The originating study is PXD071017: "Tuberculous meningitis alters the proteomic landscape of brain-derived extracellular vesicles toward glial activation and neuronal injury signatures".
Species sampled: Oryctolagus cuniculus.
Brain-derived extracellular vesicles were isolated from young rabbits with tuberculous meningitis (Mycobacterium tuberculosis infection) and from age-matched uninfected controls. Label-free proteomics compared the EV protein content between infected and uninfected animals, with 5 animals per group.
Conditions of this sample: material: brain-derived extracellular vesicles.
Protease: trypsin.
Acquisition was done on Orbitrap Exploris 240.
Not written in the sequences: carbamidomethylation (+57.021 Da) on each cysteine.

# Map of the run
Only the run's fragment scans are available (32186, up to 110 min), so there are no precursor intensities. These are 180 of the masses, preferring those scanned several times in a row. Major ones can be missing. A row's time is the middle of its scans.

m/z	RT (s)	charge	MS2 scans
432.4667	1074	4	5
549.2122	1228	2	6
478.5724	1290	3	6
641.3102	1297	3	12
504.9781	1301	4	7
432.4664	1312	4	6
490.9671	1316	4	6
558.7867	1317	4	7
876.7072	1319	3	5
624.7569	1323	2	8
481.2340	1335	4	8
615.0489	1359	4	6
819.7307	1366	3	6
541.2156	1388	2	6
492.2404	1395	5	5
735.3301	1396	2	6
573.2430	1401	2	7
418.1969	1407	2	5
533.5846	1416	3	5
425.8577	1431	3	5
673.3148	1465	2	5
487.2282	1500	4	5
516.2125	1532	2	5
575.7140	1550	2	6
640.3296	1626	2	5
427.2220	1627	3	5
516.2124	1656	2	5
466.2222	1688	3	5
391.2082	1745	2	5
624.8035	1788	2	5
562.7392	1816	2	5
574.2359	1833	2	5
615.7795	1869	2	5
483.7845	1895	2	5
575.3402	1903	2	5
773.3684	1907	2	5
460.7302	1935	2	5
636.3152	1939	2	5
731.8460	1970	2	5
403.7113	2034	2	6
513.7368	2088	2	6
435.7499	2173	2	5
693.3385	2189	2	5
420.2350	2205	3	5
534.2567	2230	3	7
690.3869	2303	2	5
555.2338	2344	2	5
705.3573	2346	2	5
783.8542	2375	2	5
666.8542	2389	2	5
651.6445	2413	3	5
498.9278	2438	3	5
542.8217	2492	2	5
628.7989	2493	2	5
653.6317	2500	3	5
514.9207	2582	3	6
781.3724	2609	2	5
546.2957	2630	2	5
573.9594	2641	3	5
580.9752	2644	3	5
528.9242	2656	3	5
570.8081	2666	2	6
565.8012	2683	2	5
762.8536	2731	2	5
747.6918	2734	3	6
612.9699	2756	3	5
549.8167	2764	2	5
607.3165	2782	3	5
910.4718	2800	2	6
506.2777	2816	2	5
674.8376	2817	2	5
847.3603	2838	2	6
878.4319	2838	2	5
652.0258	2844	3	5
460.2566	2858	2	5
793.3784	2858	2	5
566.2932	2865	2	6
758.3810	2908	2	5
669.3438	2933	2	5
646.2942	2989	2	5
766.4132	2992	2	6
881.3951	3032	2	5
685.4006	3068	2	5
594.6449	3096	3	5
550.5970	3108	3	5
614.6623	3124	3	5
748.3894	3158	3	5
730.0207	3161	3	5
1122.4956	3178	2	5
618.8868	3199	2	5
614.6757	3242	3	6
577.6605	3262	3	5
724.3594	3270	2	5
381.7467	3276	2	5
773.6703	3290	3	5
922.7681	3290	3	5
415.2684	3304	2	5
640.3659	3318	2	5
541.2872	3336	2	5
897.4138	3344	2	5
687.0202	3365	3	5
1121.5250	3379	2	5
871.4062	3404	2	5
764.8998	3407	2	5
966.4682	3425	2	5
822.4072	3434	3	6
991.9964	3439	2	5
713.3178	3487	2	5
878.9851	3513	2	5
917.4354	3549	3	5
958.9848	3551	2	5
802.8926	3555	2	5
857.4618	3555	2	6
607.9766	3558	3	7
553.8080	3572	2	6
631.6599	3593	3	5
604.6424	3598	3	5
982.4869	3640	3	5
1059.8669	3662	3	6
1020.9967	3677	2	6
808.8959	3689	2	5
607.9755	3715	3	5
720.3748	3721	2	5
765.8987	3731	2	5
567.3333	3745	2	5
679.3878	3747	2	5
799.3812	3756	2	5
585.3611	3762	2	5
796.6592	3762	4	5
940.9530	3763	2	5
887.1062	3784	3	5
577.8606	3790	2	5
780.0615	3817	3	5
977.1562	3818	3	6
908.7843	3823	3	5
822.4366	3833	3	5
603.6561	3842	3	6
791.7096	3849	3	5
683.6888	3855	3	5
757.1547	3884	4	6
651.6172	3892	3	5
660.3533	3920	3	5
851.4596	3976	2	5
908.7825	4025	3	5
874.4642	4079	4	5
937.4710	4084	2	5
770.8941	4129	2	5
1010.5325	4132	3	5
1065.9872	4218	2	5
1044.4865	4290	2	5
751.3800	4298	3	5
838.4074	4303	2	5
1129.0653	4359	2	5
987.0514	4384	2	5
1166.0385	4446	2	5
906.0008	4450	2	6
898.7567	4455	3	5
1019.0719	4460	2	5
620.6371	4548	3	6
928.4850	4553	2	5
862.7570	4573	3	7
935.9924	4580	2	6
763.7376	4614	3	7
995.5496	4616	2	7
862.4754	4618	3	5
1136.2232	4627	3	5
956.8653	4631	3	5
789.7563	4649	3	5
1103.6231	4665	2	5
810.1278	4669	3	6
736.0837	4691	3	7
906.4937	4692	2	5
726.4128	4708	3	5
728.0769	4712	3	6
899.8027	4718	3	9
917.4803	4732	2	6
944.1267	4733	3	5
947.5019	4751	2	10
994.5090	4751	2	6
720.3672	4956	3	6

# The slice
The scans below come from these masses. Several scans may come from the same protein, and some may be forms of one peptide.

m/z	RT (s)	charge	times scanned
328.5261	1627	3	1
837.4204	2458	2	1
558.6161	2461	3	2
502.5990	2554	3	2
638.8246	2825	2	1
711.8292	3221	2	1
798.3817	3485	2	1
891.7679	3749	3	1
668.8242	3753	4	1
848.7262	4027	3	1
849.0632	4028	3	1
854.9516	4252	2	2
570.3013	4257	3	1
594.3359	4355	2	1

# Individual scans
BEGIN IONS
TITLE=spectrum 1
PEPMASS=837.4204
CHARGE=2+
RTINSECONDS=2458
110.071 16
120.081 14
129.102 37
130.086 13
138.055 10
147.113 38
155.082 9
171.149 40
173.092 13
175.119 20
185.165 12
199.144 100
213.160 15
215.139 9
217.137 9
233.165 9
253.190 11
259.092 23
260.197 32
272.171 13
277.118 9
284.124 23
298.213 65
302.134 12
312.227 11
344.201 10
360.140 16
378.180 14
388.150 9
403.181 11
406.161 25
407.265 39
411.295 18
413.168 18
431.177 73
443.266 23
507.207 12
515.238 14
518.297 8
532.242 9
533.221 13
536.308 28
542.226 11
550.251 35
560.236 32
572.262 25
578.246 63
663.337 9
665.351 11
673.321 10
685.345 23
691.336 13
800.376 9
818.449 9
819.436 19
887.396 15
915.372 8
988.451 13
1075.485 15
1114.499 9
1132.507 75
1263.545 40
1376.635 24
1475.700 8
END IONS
Interpreted peaks:
  199.144 b2
  1132.507 y11
  298.213 b3
  171.149 a2
  1263.545 y12
  147.113 y1
  129.102 y1-18
  572.262 y5
  1376.635 y13
  685.345 y6
  443.266 internal VVLM
  411.295 b4
  110.071 imm(H)
  1075.485 y10
  213.160 internal VL
  887.396 y8
  515.238 y4
  378.180 y3
  130.086 y1-17
  988.451 y9
  185.165 internal VL-28
  312.227 internal VVL
  344.201 internal VLM
  800.376 y7
  1114.499 y11-18
  1475.700 y14
Call: VVVLMGSTSDLGHCAK 0.99
Protein: Bifunctional phosphoribosylaminoimidazole carboxylase/phosphoribosylaminoimidazole succinocarboxamide synthetase (PAICS, G1T2V2)

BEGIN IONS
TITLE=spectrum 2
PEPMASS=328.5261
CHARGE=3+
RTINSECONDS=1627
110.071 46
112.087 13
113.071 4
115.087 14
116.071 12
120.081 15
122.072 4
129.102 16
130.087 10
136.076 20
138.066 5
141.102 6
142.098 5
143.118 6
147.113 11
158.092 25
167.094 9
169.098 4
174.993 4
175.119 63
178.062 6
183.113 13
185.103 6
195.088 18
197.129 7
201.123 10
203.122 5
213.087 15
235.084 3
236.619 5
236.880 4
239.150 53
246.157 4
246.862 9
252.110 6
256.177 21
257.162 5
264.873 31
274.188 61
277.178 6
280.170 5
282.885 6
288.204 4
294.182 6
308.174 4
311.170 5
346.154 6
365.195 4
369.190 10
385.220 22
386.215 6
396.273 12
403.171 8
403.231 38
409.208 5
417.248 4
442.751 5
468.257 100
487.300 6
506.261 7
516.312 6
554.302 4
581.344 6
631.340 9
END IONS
Interpreted peaks:
  468.257 b4
  175.119 y1
  274.188 y2
  239.150 b2-17
  403.231 y3
  158.092 y1-17
  385.220 y3-18
  256.177 b2
  120.081 b2-17^2
  213.087 internal PD
  112.087 imm(R-17)
  369.190 internal RPD
  631.340 y5
  516.312 y4
  581.344 b5
  257.162 y2-17
  442.751 y7^2
Call: VRPDIEVR 0.99
Protein: F-box protein 6 (FBXO6, A0A5F9C5U2)

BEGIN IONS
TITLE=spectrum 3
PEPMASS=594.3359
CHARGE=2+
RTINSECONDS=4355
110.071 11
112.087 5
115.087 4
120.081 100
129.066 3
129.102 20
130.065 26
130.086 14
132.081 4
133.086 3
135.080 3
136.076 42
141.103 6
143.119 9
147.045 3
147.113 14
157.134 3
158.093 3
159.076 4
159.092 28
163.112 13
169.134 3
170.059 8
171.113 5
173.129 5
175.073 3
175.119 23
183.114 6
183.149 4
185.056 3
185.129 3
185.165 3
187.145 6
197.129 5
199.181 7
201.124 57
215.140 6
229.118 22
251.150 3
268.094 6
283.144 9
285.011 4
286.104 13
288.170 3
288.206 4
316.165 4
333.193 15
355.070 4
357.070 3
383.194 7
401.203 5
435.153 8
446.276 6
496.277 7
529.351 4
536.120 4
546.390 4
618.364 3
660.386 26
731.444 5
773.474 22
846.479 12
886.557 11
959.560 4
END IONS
Interpreted peaks:
  201.124 a2
  159.092 imm(W)
  229.118 b2
  129.102 y1-18
  333.193 y2
  130.086 y1-17
  147.113 y1
  846.479 y7
  446.276 y3
  401.203 internal DLAT
  731.444 y6
  316.165 y2-17
  959.560 y8
  618.364 y5
Call: DLIDLATLWK 0.99
Protein: F-box protein 6 (FBXO6, A0A5F9C5U2)

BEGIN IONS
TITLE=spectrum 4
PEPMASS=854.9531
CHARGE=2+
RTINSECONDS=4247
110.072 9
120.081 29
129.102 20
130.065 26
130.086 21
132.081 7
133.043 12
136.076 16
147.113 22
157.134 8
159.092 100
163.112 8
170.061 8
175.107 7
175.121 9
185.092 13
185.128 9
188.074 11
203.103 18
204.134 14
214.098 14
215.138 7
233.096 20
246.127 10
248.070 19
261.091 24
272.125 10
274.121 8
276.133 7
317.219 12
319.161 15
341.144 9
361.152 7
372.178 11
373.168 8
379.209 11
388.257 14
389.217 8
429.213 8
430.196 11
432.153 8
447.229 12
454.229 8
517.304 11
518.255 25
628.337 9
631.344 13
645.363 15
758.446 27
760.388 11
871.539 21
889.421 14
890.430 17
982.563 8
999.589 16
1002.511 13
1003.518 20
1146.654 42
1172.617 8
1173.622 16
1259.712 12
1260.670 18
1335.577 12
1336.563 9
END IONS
Interpreted peaks:
  1146.654 y10
  120.081 imm(F)
  758.446 y7
  147.113 y1
  130.086 y1-17
  871.539 y8
  129.102 y1-18
  203.103 b2
  999.589 y9
  645.363 y6
  388.257 y4
  185.092 b2-18
  133.043 imm(C(cam))
  317.219 y3
  517.304 y5
  272.125 b3-18
  628.337 y6-17
  982.563 y9-17
  389.217 internal IFQ
  432.153 b4-18
  175.107 a2
Call: TTSCIFQLLQEAGIK 0.99
Protein: Bifunctional phosphoribosylaminoimidazole carboxylase/phosphoribosylaminoimidazole succinocarboxamide synthetase (PAICS, G1T2V2)
Another precursor seems to contribute: MEWSGLLEELAQDGK/2 at m/z 853.41, with y2 204.134, b2 261.091, y3 319.161, y5 518.255, y6 631.344, y7 760.388, y9 1002.511, y11 1172.617

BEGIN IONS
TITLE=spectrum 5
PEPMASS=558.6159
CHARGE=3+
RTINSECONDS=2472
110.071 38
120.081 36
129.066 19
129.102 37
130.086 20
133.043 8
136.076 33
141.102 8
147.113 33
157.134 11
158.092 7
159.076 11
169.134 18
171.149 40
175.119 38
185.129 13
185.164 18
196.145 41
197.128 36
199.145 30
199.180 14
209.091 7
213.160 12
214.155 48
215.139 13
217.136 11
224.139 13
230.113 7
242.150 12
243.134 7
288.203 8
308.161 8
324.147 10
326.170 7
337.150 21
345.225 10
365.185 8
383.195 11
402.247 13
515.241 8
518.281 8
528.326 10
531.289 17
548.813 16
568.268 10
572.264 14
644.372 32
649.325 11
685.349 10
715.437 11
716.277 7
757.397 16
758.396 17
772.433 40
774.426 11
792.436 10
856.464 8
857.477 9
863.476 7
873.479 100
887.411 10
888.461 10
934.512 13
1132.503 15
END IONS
The same neutral mass as scan 1, at another charge and at about the same time. Shared peaks include scan 1's b2, y1, y4, y5, y6, y8 and y11.
Interpreted peaks:
  171.149 a2
  110.071 imm(H)
  129.102 y1-18
  147.113 y1
  199.145 b2
  130.086 y1-17
  1132.503 y11
  572.264 y5
  685.349 y6
  887.411 y8
  856.464 b9-18
  515.241 y4
  133.043 imm(C(cam))
Call: VVVLMGSTSDLGHCAK 0.90
Protein: Bifunctional phosphoribosylaminoimidazole carboxylase/phosphoribosylaminoimidazole succinocarboxamide synthetase (PAICS, G1T2V2)
Another precursor seems to contribute: QITGALENIR/2 at m/z 557.81, with y1 175.119, b2 242.150, y2 288.203, y3 402.247, y4 531.289, y5 644.372, y7 772.433, y8 873.479

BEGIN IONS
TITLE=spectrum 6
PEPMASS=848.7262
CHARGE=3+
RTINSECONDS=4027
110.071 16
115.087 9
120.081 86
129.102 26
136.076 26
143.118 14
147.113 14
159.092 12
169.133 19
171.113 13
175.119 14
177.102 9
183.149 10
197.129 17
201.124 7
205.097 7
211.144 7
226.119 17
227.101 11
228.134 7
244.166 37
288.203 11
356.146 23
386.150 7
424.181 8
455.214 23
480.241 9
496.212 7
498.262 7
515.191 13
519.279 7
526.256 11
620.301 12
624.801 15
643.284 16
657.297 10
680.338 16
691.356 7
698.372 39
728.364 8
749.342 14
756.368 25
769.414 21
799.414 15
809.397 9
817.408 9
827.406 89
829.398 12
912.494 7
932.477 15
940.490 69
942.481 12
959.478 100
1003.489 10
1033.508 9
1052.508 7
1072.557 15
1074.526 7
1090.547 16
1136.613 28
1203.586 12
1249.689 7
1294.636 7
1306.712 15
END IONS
Interpreted peaks:
  959.478 y7
  827.406 b8
  120.081 imm(F)
  756.368 b7
  110.071 imm(H)
  643.284 b6
  799.414 a8
  1072.557 y8
  749.342 y5
  175.119 y1
  515.191 internal PQCE
  159.092 imm(W)
  620.301 y4
  1203.586 y9
  480.241 y7^2
  809.397 b8-18
  386.150 internal PQC
  496.212 b5
  1052.508 b10
Call: HGETAFIAPQCEMIPIEWVCR 0.90
Protein: Bifunctional phosphoribosylaminoimidazole carboxylase/phosphoribosylaminoimidazole succinocarboxamide synthetase (PAICS, G1T2V2)
Another precursor seems to contribute: VALSDGHFIPVLGFGTYAPEEVPK/3 at m/z 848.45, with y1 147.113, b2 171.113, y2 244.166, b7 680.338, y6 698.372, y7 769.414, y8 932.477, b9 940.490, y10 1090.547, b11 1136.613, b12 1249.689, y12 1294.636, b13 1306.712

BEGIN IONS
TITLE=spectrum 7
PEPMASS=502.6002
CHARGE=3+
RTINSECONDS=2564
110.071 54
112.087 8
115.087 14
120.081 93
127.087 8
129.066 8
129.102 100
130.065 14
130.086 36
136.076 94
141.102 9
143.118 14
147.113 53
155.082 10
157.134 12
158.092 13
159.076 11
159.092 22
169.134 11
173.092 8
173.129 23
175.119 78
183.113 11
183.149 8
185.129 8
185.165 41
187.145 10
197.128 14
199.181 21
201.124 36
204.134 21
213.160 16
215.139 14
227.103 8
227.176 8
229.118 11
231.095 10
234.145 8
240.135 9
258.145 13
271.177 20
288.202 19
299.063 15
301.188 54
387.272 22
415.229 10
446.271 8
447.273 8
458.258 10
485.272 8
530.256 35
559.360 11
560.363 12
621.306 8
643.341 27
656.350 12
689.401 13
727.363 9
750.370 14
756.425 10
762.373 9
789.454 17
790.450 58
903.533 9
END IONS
Interpreted peaks:
  129.102 y1-18
  136.076 imm(Y)
  301.188 y3
  147.113 y1
  130.086 y1-17
  530.256 y5
  643.341 y6
  204.134 y2
  750.370 b6
  756.425 y7
  415.229 y4
  458.258 b4
Call: TKEVYELLDNPGK 0.99
Protein: Bifunctional phosphoribosylaminoimidazole carboxylase/phosphoribosylaminoimidazole succinocarboxamide synthetase (PAICS, G1T2V2)

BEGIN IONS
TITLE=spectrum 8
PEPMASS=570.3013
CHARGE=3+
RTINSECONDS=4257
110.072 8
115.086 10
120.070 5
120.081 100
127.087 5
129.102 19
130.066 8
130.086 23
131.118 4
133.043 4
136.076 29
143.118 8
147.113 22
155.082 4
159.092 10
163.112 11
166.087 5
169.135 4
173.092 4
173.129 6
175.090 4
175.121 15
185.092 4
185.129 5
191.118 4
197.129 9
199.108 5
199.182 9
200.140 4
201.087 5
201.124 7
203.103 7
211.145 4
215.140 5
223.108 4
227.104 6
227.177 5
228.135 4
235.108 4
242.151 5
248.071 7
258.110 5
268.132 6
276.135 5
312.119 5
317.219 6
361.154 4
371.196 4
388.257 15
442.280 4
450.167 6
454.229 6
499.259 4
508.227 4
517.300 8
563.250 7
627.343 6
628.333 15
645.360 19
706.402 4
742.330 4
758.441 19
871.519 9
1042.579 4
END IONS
Same neutral mass as scan 4, in a different charge state and at about the same time. The peaks in common include scan 4's b2, y1, y3, y4, y5, y6, y7 and y8.
Interpreted peaks:
  120.081 imm(F)
  130.086 y1-17
  147.113 y1
  129.102 y1-18
  758.441 y7
  645.360 y6
  628.333 y6-17
  388.257 y4
  871.519 y8
  199.182 internal LL-28
  517.300 y5
  248.071 internal SC
  563.250 b5
  203.103 b2
  627.343 y6-18
  317.219 y3
  450.167 b4
  276.135 internal FQ
  258.110 internal QE
  201.087 internal EA
  242.151 internal QL
  227.177 internal LL
  371.196 internal LQE
  185.092 b2-18
  361.154 internal SCI
  173.092 internal EA-28
  133.043 imm(C(cam))
  508.227 internal SCIF
Call: TTSCIFQLLQEAGIK 0.99
Protein: Bifunctional phosphoribosylaminoimidazole carboxylase/phosphoribosylaminoimidazole succinocarboxamide synthetase (PAICS, G1T2V2)

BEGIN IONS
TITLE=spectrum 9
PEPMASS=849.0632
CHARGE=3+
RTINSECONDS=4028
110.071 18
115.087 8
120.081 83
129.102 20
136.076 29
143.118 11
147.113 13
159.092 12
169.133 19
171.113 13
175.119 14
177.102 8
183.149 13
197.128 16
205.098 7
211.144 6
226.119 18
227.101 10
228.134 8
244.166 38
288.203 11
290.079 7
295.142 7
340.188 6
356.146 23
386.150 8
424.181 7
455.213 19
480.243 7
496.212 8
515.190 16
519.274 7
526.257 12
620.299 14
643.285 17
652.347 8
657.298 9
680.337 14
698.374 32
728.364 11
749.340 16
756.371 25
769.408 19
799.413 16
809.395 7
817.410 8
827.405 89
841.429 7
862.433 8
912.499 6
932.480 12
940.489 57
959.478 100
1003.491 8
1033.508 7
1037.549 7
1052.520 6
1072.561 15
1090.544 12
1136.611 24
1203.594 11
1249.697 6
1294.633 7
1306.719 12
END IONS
Interpreted peaks:
  959.478 y7
  827.405 b8
  120.081 imm(F)
  756.371 b7
  226.119 internal PQ
  110.071 imm(H)
  643.285 b6
  799.413 a8
  749.340 y5
  515.190 internal PQCE
  1072.561 y8
  175.119 y1
  620.299 y4
  183.149 internal IP-28
  159.092 imm(W)
  1203.594 y9
  386.150 internal PQC
  862.433 y6
  496.212 b5
  290.079 internal CE
  480.243 y7^2
  809.395 b8-18
  340.188 internal PIE
  1052.520 b10
  211.144 internal IP
Call: HGETAFIAPQCEMIPIEWVCR isolated at M+1 0.98
Protein: Bifunctional phosphoribosylaminoimidazole carboxylase/phosphoribosylaminoimidazole succinocarboxamide synthetase (PAICS, G1T2V2)

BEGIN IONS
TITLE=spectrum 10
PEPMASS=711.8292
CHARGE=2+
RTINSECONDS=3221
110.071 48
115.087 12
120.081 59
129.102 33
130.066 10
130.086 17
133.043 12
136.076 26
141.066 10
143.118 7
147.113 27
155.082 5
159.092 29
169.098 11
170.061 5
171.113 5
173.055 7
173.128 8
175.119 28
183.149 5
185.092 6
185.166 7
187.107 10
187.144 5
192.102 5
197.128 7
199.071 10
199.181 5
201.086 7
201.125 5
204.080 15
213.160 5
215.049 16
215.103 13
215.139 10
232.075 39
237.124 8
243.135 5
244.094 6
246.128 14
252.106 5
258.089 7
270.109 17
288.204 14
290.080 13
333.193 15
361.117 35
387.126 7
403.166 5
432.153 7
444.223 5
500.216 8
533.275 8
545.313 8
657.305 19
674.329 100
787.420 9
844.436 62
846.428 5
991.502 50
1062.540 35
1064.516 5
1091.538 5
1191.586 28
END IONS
Interpreted peaks:
  674.329 y5
  844.436 y7
  120.081 imm(F)
  991.502 y8
  232.075 b2
  1062.540 y9
  361.117 b3
  175.119 y1
  1191.586 y10
  657.305 y5-17
  204.080 a2
  288.204 y2
  290.080 internal CE
  133.043 imm(C(cam))
  215.139 internal EL-28
  787.420 y6
  500.216 internal IPCE
  432.153 b4
  201.086 internal EA
  143.118 internal GI-28
  258.089 internal PC
  243.135 internal EL
  403.166 internal CEL
  171.113 internal GI
Call: ACEAFGIPCELR 0.99
Protein: Bifunctional phosphoribosylaminoimidazole carboxylase/phosphoribosylaminoimidazole succinocarboxamide synthetase (PAICS, G1T2V2)

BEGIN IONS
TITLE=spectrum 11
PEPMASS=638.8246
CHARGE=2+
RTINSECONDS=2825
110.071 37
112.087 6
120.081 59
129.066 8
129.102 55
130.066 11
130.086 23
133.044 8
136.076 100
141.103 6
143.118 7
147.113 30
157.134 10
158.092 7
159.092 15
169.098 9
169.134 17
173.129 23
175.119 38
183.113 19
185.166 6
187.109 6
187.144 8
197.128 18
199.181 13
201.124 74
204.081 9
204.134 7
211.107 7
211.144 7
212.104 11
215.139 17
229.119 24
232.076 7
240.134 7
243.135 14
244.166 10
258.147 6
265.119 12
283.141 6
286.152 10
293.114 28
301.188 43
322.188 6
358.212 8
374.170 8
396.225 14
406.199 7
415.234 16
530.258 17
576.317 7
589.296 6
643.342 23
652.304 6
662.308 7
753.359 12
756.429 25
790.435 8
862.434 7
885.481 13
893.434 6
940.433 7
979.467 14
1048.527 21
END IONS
Compared with scan 7, this peptide measures about 229.14 Da lighter. Recurring here: that scan's y1, y2, y3, y4, y5, y6 and y7. Shifted by that mass: that scan's b4 to 229.119 (b2 here).
Interpreted peaks:
  136.076 imm(Y)
  201.124 a2
  129.102 y1-18
  301.188 y3
  147.113 y1
  293.114 internal YE
  756.429 y7
  229.119 b2
  643.342 y6
  130.086 y1-17
  1048.527 y9
  215.139 internal EL-28
  530.258 y5
  415.234 y4
  243.135 internal EL
  885.481 y8
  265.119 internal YE-28
  212.104 internal NP
  374.170 b3-18
  211.107 b2-18
  204.134 y2
  406.199 internal YEL
  187.109 y2-17
Call: EVYELLDNPGK 0.99
Protein: Bifunctional phosphoribosylaminoimidazole carboxylase/phosphoribosylaminoimidazole succinocarboxamide synthetase (PAICS, G1T2V2)

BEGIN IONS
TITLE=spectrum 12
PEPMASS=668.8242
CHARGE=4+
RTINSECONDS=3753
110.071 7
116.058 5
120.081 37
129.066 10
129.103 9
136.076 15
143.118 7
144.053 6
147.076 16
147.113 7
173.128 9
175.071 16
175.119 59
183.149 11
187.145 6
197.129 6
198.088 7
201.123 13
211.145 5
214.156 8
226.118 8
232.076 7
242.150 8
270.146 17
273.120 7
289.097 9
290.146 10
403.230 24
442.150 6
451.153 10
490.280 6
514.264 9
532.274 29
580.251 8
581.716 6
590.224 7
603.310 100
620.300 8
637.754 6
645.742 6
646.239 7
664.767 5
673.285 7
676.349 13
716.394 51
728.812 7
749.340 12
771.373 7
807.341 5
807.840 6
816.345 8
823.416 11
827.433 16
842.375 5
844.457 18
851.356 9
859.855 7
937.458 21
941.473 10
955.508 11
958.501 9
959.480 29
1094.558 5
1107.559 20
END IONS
Against scan 6, the neutral mass is about 128.11 Da heavier. Shared peaks include scan 6's y1, y4, y5 and y7. Shifted by that mass: that scan's b8 to 955.508 (b9 here).
Interpreted peaks:
  175.119 y1
  120.081 imm(F)
  959.480 y7
  749.340 y5
  955.508 b9
  941.473 y7-18
  620.300 y4
  771.373 b7
  110.071 imm(H)
Call: KHGETAFIAPQCEMIPIEWVCR 0.90
Protein: Bifunctional phosphoribosylaminoimidazole carboxylase/phosphoribosylaminoimidazole succinocarboxamide synthetase (PAICS, G1T2V2)

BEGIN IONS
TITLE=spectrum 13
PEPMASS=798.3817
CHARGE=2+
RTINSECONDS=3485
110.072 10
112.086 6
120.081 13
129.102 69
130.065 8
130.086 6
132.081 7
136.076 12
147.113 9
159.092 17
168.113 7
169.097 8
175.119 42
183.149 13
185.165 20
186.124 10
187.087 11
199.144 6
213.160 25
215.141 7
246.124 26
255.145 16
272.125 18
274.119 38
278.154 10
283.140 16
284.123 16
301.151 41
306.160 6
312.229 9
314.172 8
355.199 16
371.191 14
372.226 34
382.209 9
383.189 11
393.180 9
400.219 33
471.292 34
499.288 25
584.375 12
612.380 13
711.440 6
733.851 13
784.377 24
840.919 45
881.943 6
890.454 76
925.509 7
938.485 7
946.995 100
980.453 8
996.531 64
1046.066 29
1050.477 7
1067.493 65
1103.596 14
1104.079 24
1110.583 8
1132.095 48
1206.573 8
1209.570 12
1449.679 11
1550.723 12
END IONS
Interpreted peaks:
  129.102 y1-18
  274.119 b2
  246.124 a2
  159.092 imm(W)
  1209.570 y10
  278.154 y2
  147.113 y1
  393.180 y3
  980.453 y8
  130.086 y1-17
Call: SWLTQNCTLVDMK 0.90
Protein: Bifunctional phosphoribosylaminoimidazole carboxylase/phosphoribosylaminoimidazole succinocarboxamide synthetase (PAICS, G1T2V2)
Another precursor seems to contribute: KGDVVIVLTGWRPGSGFTNTMR/3 at m/z 797.76, with y1 175.119, b2 186.124, b3 301.151, y2 306.160, b4 400.219, b5 499.288, b7 711.440, y10 1067.493

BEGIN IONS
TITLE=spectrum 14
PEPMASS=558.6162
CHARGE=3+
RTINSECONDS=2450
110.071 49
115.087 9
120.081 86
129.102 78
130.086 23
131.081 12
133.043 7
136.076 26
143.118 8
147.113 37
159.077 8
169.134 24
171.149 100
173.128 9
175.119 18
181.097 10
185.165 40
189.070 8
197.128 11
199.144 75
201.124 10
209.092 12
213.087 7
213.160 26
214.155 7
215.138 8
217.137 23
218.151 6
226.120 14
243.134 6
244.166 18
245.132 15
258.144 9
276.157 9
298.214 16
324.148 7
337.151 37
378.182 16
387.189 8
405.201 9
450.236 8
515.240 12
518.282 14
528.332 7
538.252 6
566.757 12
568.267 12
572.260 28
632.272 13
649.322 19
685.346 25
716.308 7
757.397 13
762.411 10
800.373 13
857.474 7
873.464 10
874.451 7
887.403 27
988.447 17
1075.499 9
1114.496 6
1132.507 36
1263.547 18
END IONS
Same neutral mass as scan 1, at another charge and at about the same time. Shared peaks include scan 1's y4, y5, y6, y7, y8, y9, y11 and y12.
Interpreted peaks:
  171.149 a2
  129.102 y1-18
  199.144 b2
  110.071 imm(H)
  185.165 internal VL-28
  147.113 y1
  1132.507 y11
  572.260 y5
  887.403 y8
  213.160 internal VL
  685.346 y6
  217.137 internal LM-28
  130.086 y1-17
  1263.547 y12
  988.447 y9
  298.214 b3
  378.182 y3
  245.132 internal LM
  800.373 y7
  632.272 y12^2
  515.240 y4
  566.757 y11^2
  201.124 y2-17
  189.070 internal MG
  133.043 imm(C(cam))
  218.151 y2
  538.252 y10^2
  1114.496 y11-18
Call: VVVLMGSTSDLGHCAK 0.99
Protein: Bifunctional phosphoribosylaminoimidazole carboxylase/phosphoribosylaminoimidazole succinocarboxamide synthetase (PAICS, G1T2V2)

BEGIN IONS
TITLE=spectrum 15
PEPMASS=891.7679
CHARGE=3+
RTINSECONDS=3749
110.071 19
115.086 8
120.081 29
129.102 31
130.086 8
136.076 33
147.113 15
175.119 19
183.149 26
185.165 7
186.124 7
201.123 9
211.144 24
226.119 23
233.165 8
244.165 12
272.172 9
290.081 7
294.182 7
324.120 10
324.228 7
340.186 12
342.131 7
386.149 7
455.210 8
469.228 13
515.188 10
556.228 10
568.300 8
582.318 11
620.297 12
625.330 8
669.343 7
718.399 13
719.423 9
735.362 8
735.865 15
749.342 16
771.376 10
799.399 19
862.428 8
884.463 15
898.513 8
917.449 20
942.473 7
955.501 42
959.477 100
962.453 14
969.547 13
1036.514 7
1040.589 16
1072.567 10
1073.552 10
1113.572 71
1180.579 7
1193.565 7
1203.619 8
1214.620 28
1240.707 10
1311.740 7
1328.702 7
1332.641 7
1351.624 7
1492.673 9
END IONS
Interpreted peaks:
  959.477 y7
  955.501 b9
  120.081 imm(F)
  175.119 y1
  110.071 imm(H)
  749.342 y5
  884.463 b8
  340.186 internal PIE
  620.297 y4
  1072.567 y8
  771.376 b7
  1492.673 y11
  862.428 y6
  625.330 internal PIEWV
  1203.619 y9
  324.228 internal IPI
  1332.641 y10
  386.149 internal PQC
Call: KHGETAFIAPQCEMIPIEWVCR isolated at M+1 0.98
Protein: Bifunctional phosphoribosylaminoimidazole carboxylase/phosphoribosylaminoimidazole succinocarboxamide synthetase (PAICS, G1T2V2)

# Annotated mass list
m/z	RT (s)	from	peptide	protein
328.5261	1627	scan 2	VRPDIEVR	FBXO6
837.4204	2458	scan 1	VVVLMGSTSDLGHCAK	PAICS
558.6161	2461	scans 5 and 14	VVVLMGSTSDLGHCAK	PAICS
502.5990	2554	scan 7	TKEVYELLDNPGK	PAICS
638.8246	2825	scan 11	EVYELLDNPGK	PAICS
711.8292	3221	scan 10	ACEAFGIPCELR	PAICS
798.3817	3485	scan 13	SWLTQNCTLVDMK	PAICS
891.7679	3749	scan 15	KHGETAFIAPQCEMIPIEWVCR isolated at M+1	PAICS
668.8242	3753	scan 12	KHGETAFIAPQCEMIPIEWVCR	PAICS
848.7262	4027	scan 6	HGETAFIAPQCEMIPIEWVCR	PAICS
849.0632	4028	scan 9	HGETAFIAPQCEMIPIEWVCR isolated at M+1	PAICS
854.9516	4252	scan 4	TTSCIFQLLQEAGIK	PAICS
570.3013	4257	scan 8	TTSCIFQLLQEAGIK	PAICS
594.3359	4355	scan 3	DLIDLATLWK	FBXO6

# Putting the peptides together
- Scans 1, 4, 5, 6, 7, 8, 9, 10, 11, 12, 13, 14 and 15: 8 peptides of Bifunctional phosphoribosylaminoimidazole carboxylase/phosphoribosylaminoimidazole succinocarboxamide synthetase (PAICS, G1T2V2). These scans cover residues 18-30, 60-74, 80-101, 179-191, 268-283 and 287-298 of its 425 residues.
- Scans 2 and 3: 2 peptides of F-box protein 6 (FBXO6, A0A5F9C5U2). These scans cover residues 39-48 and 154-161 of its 342 residues.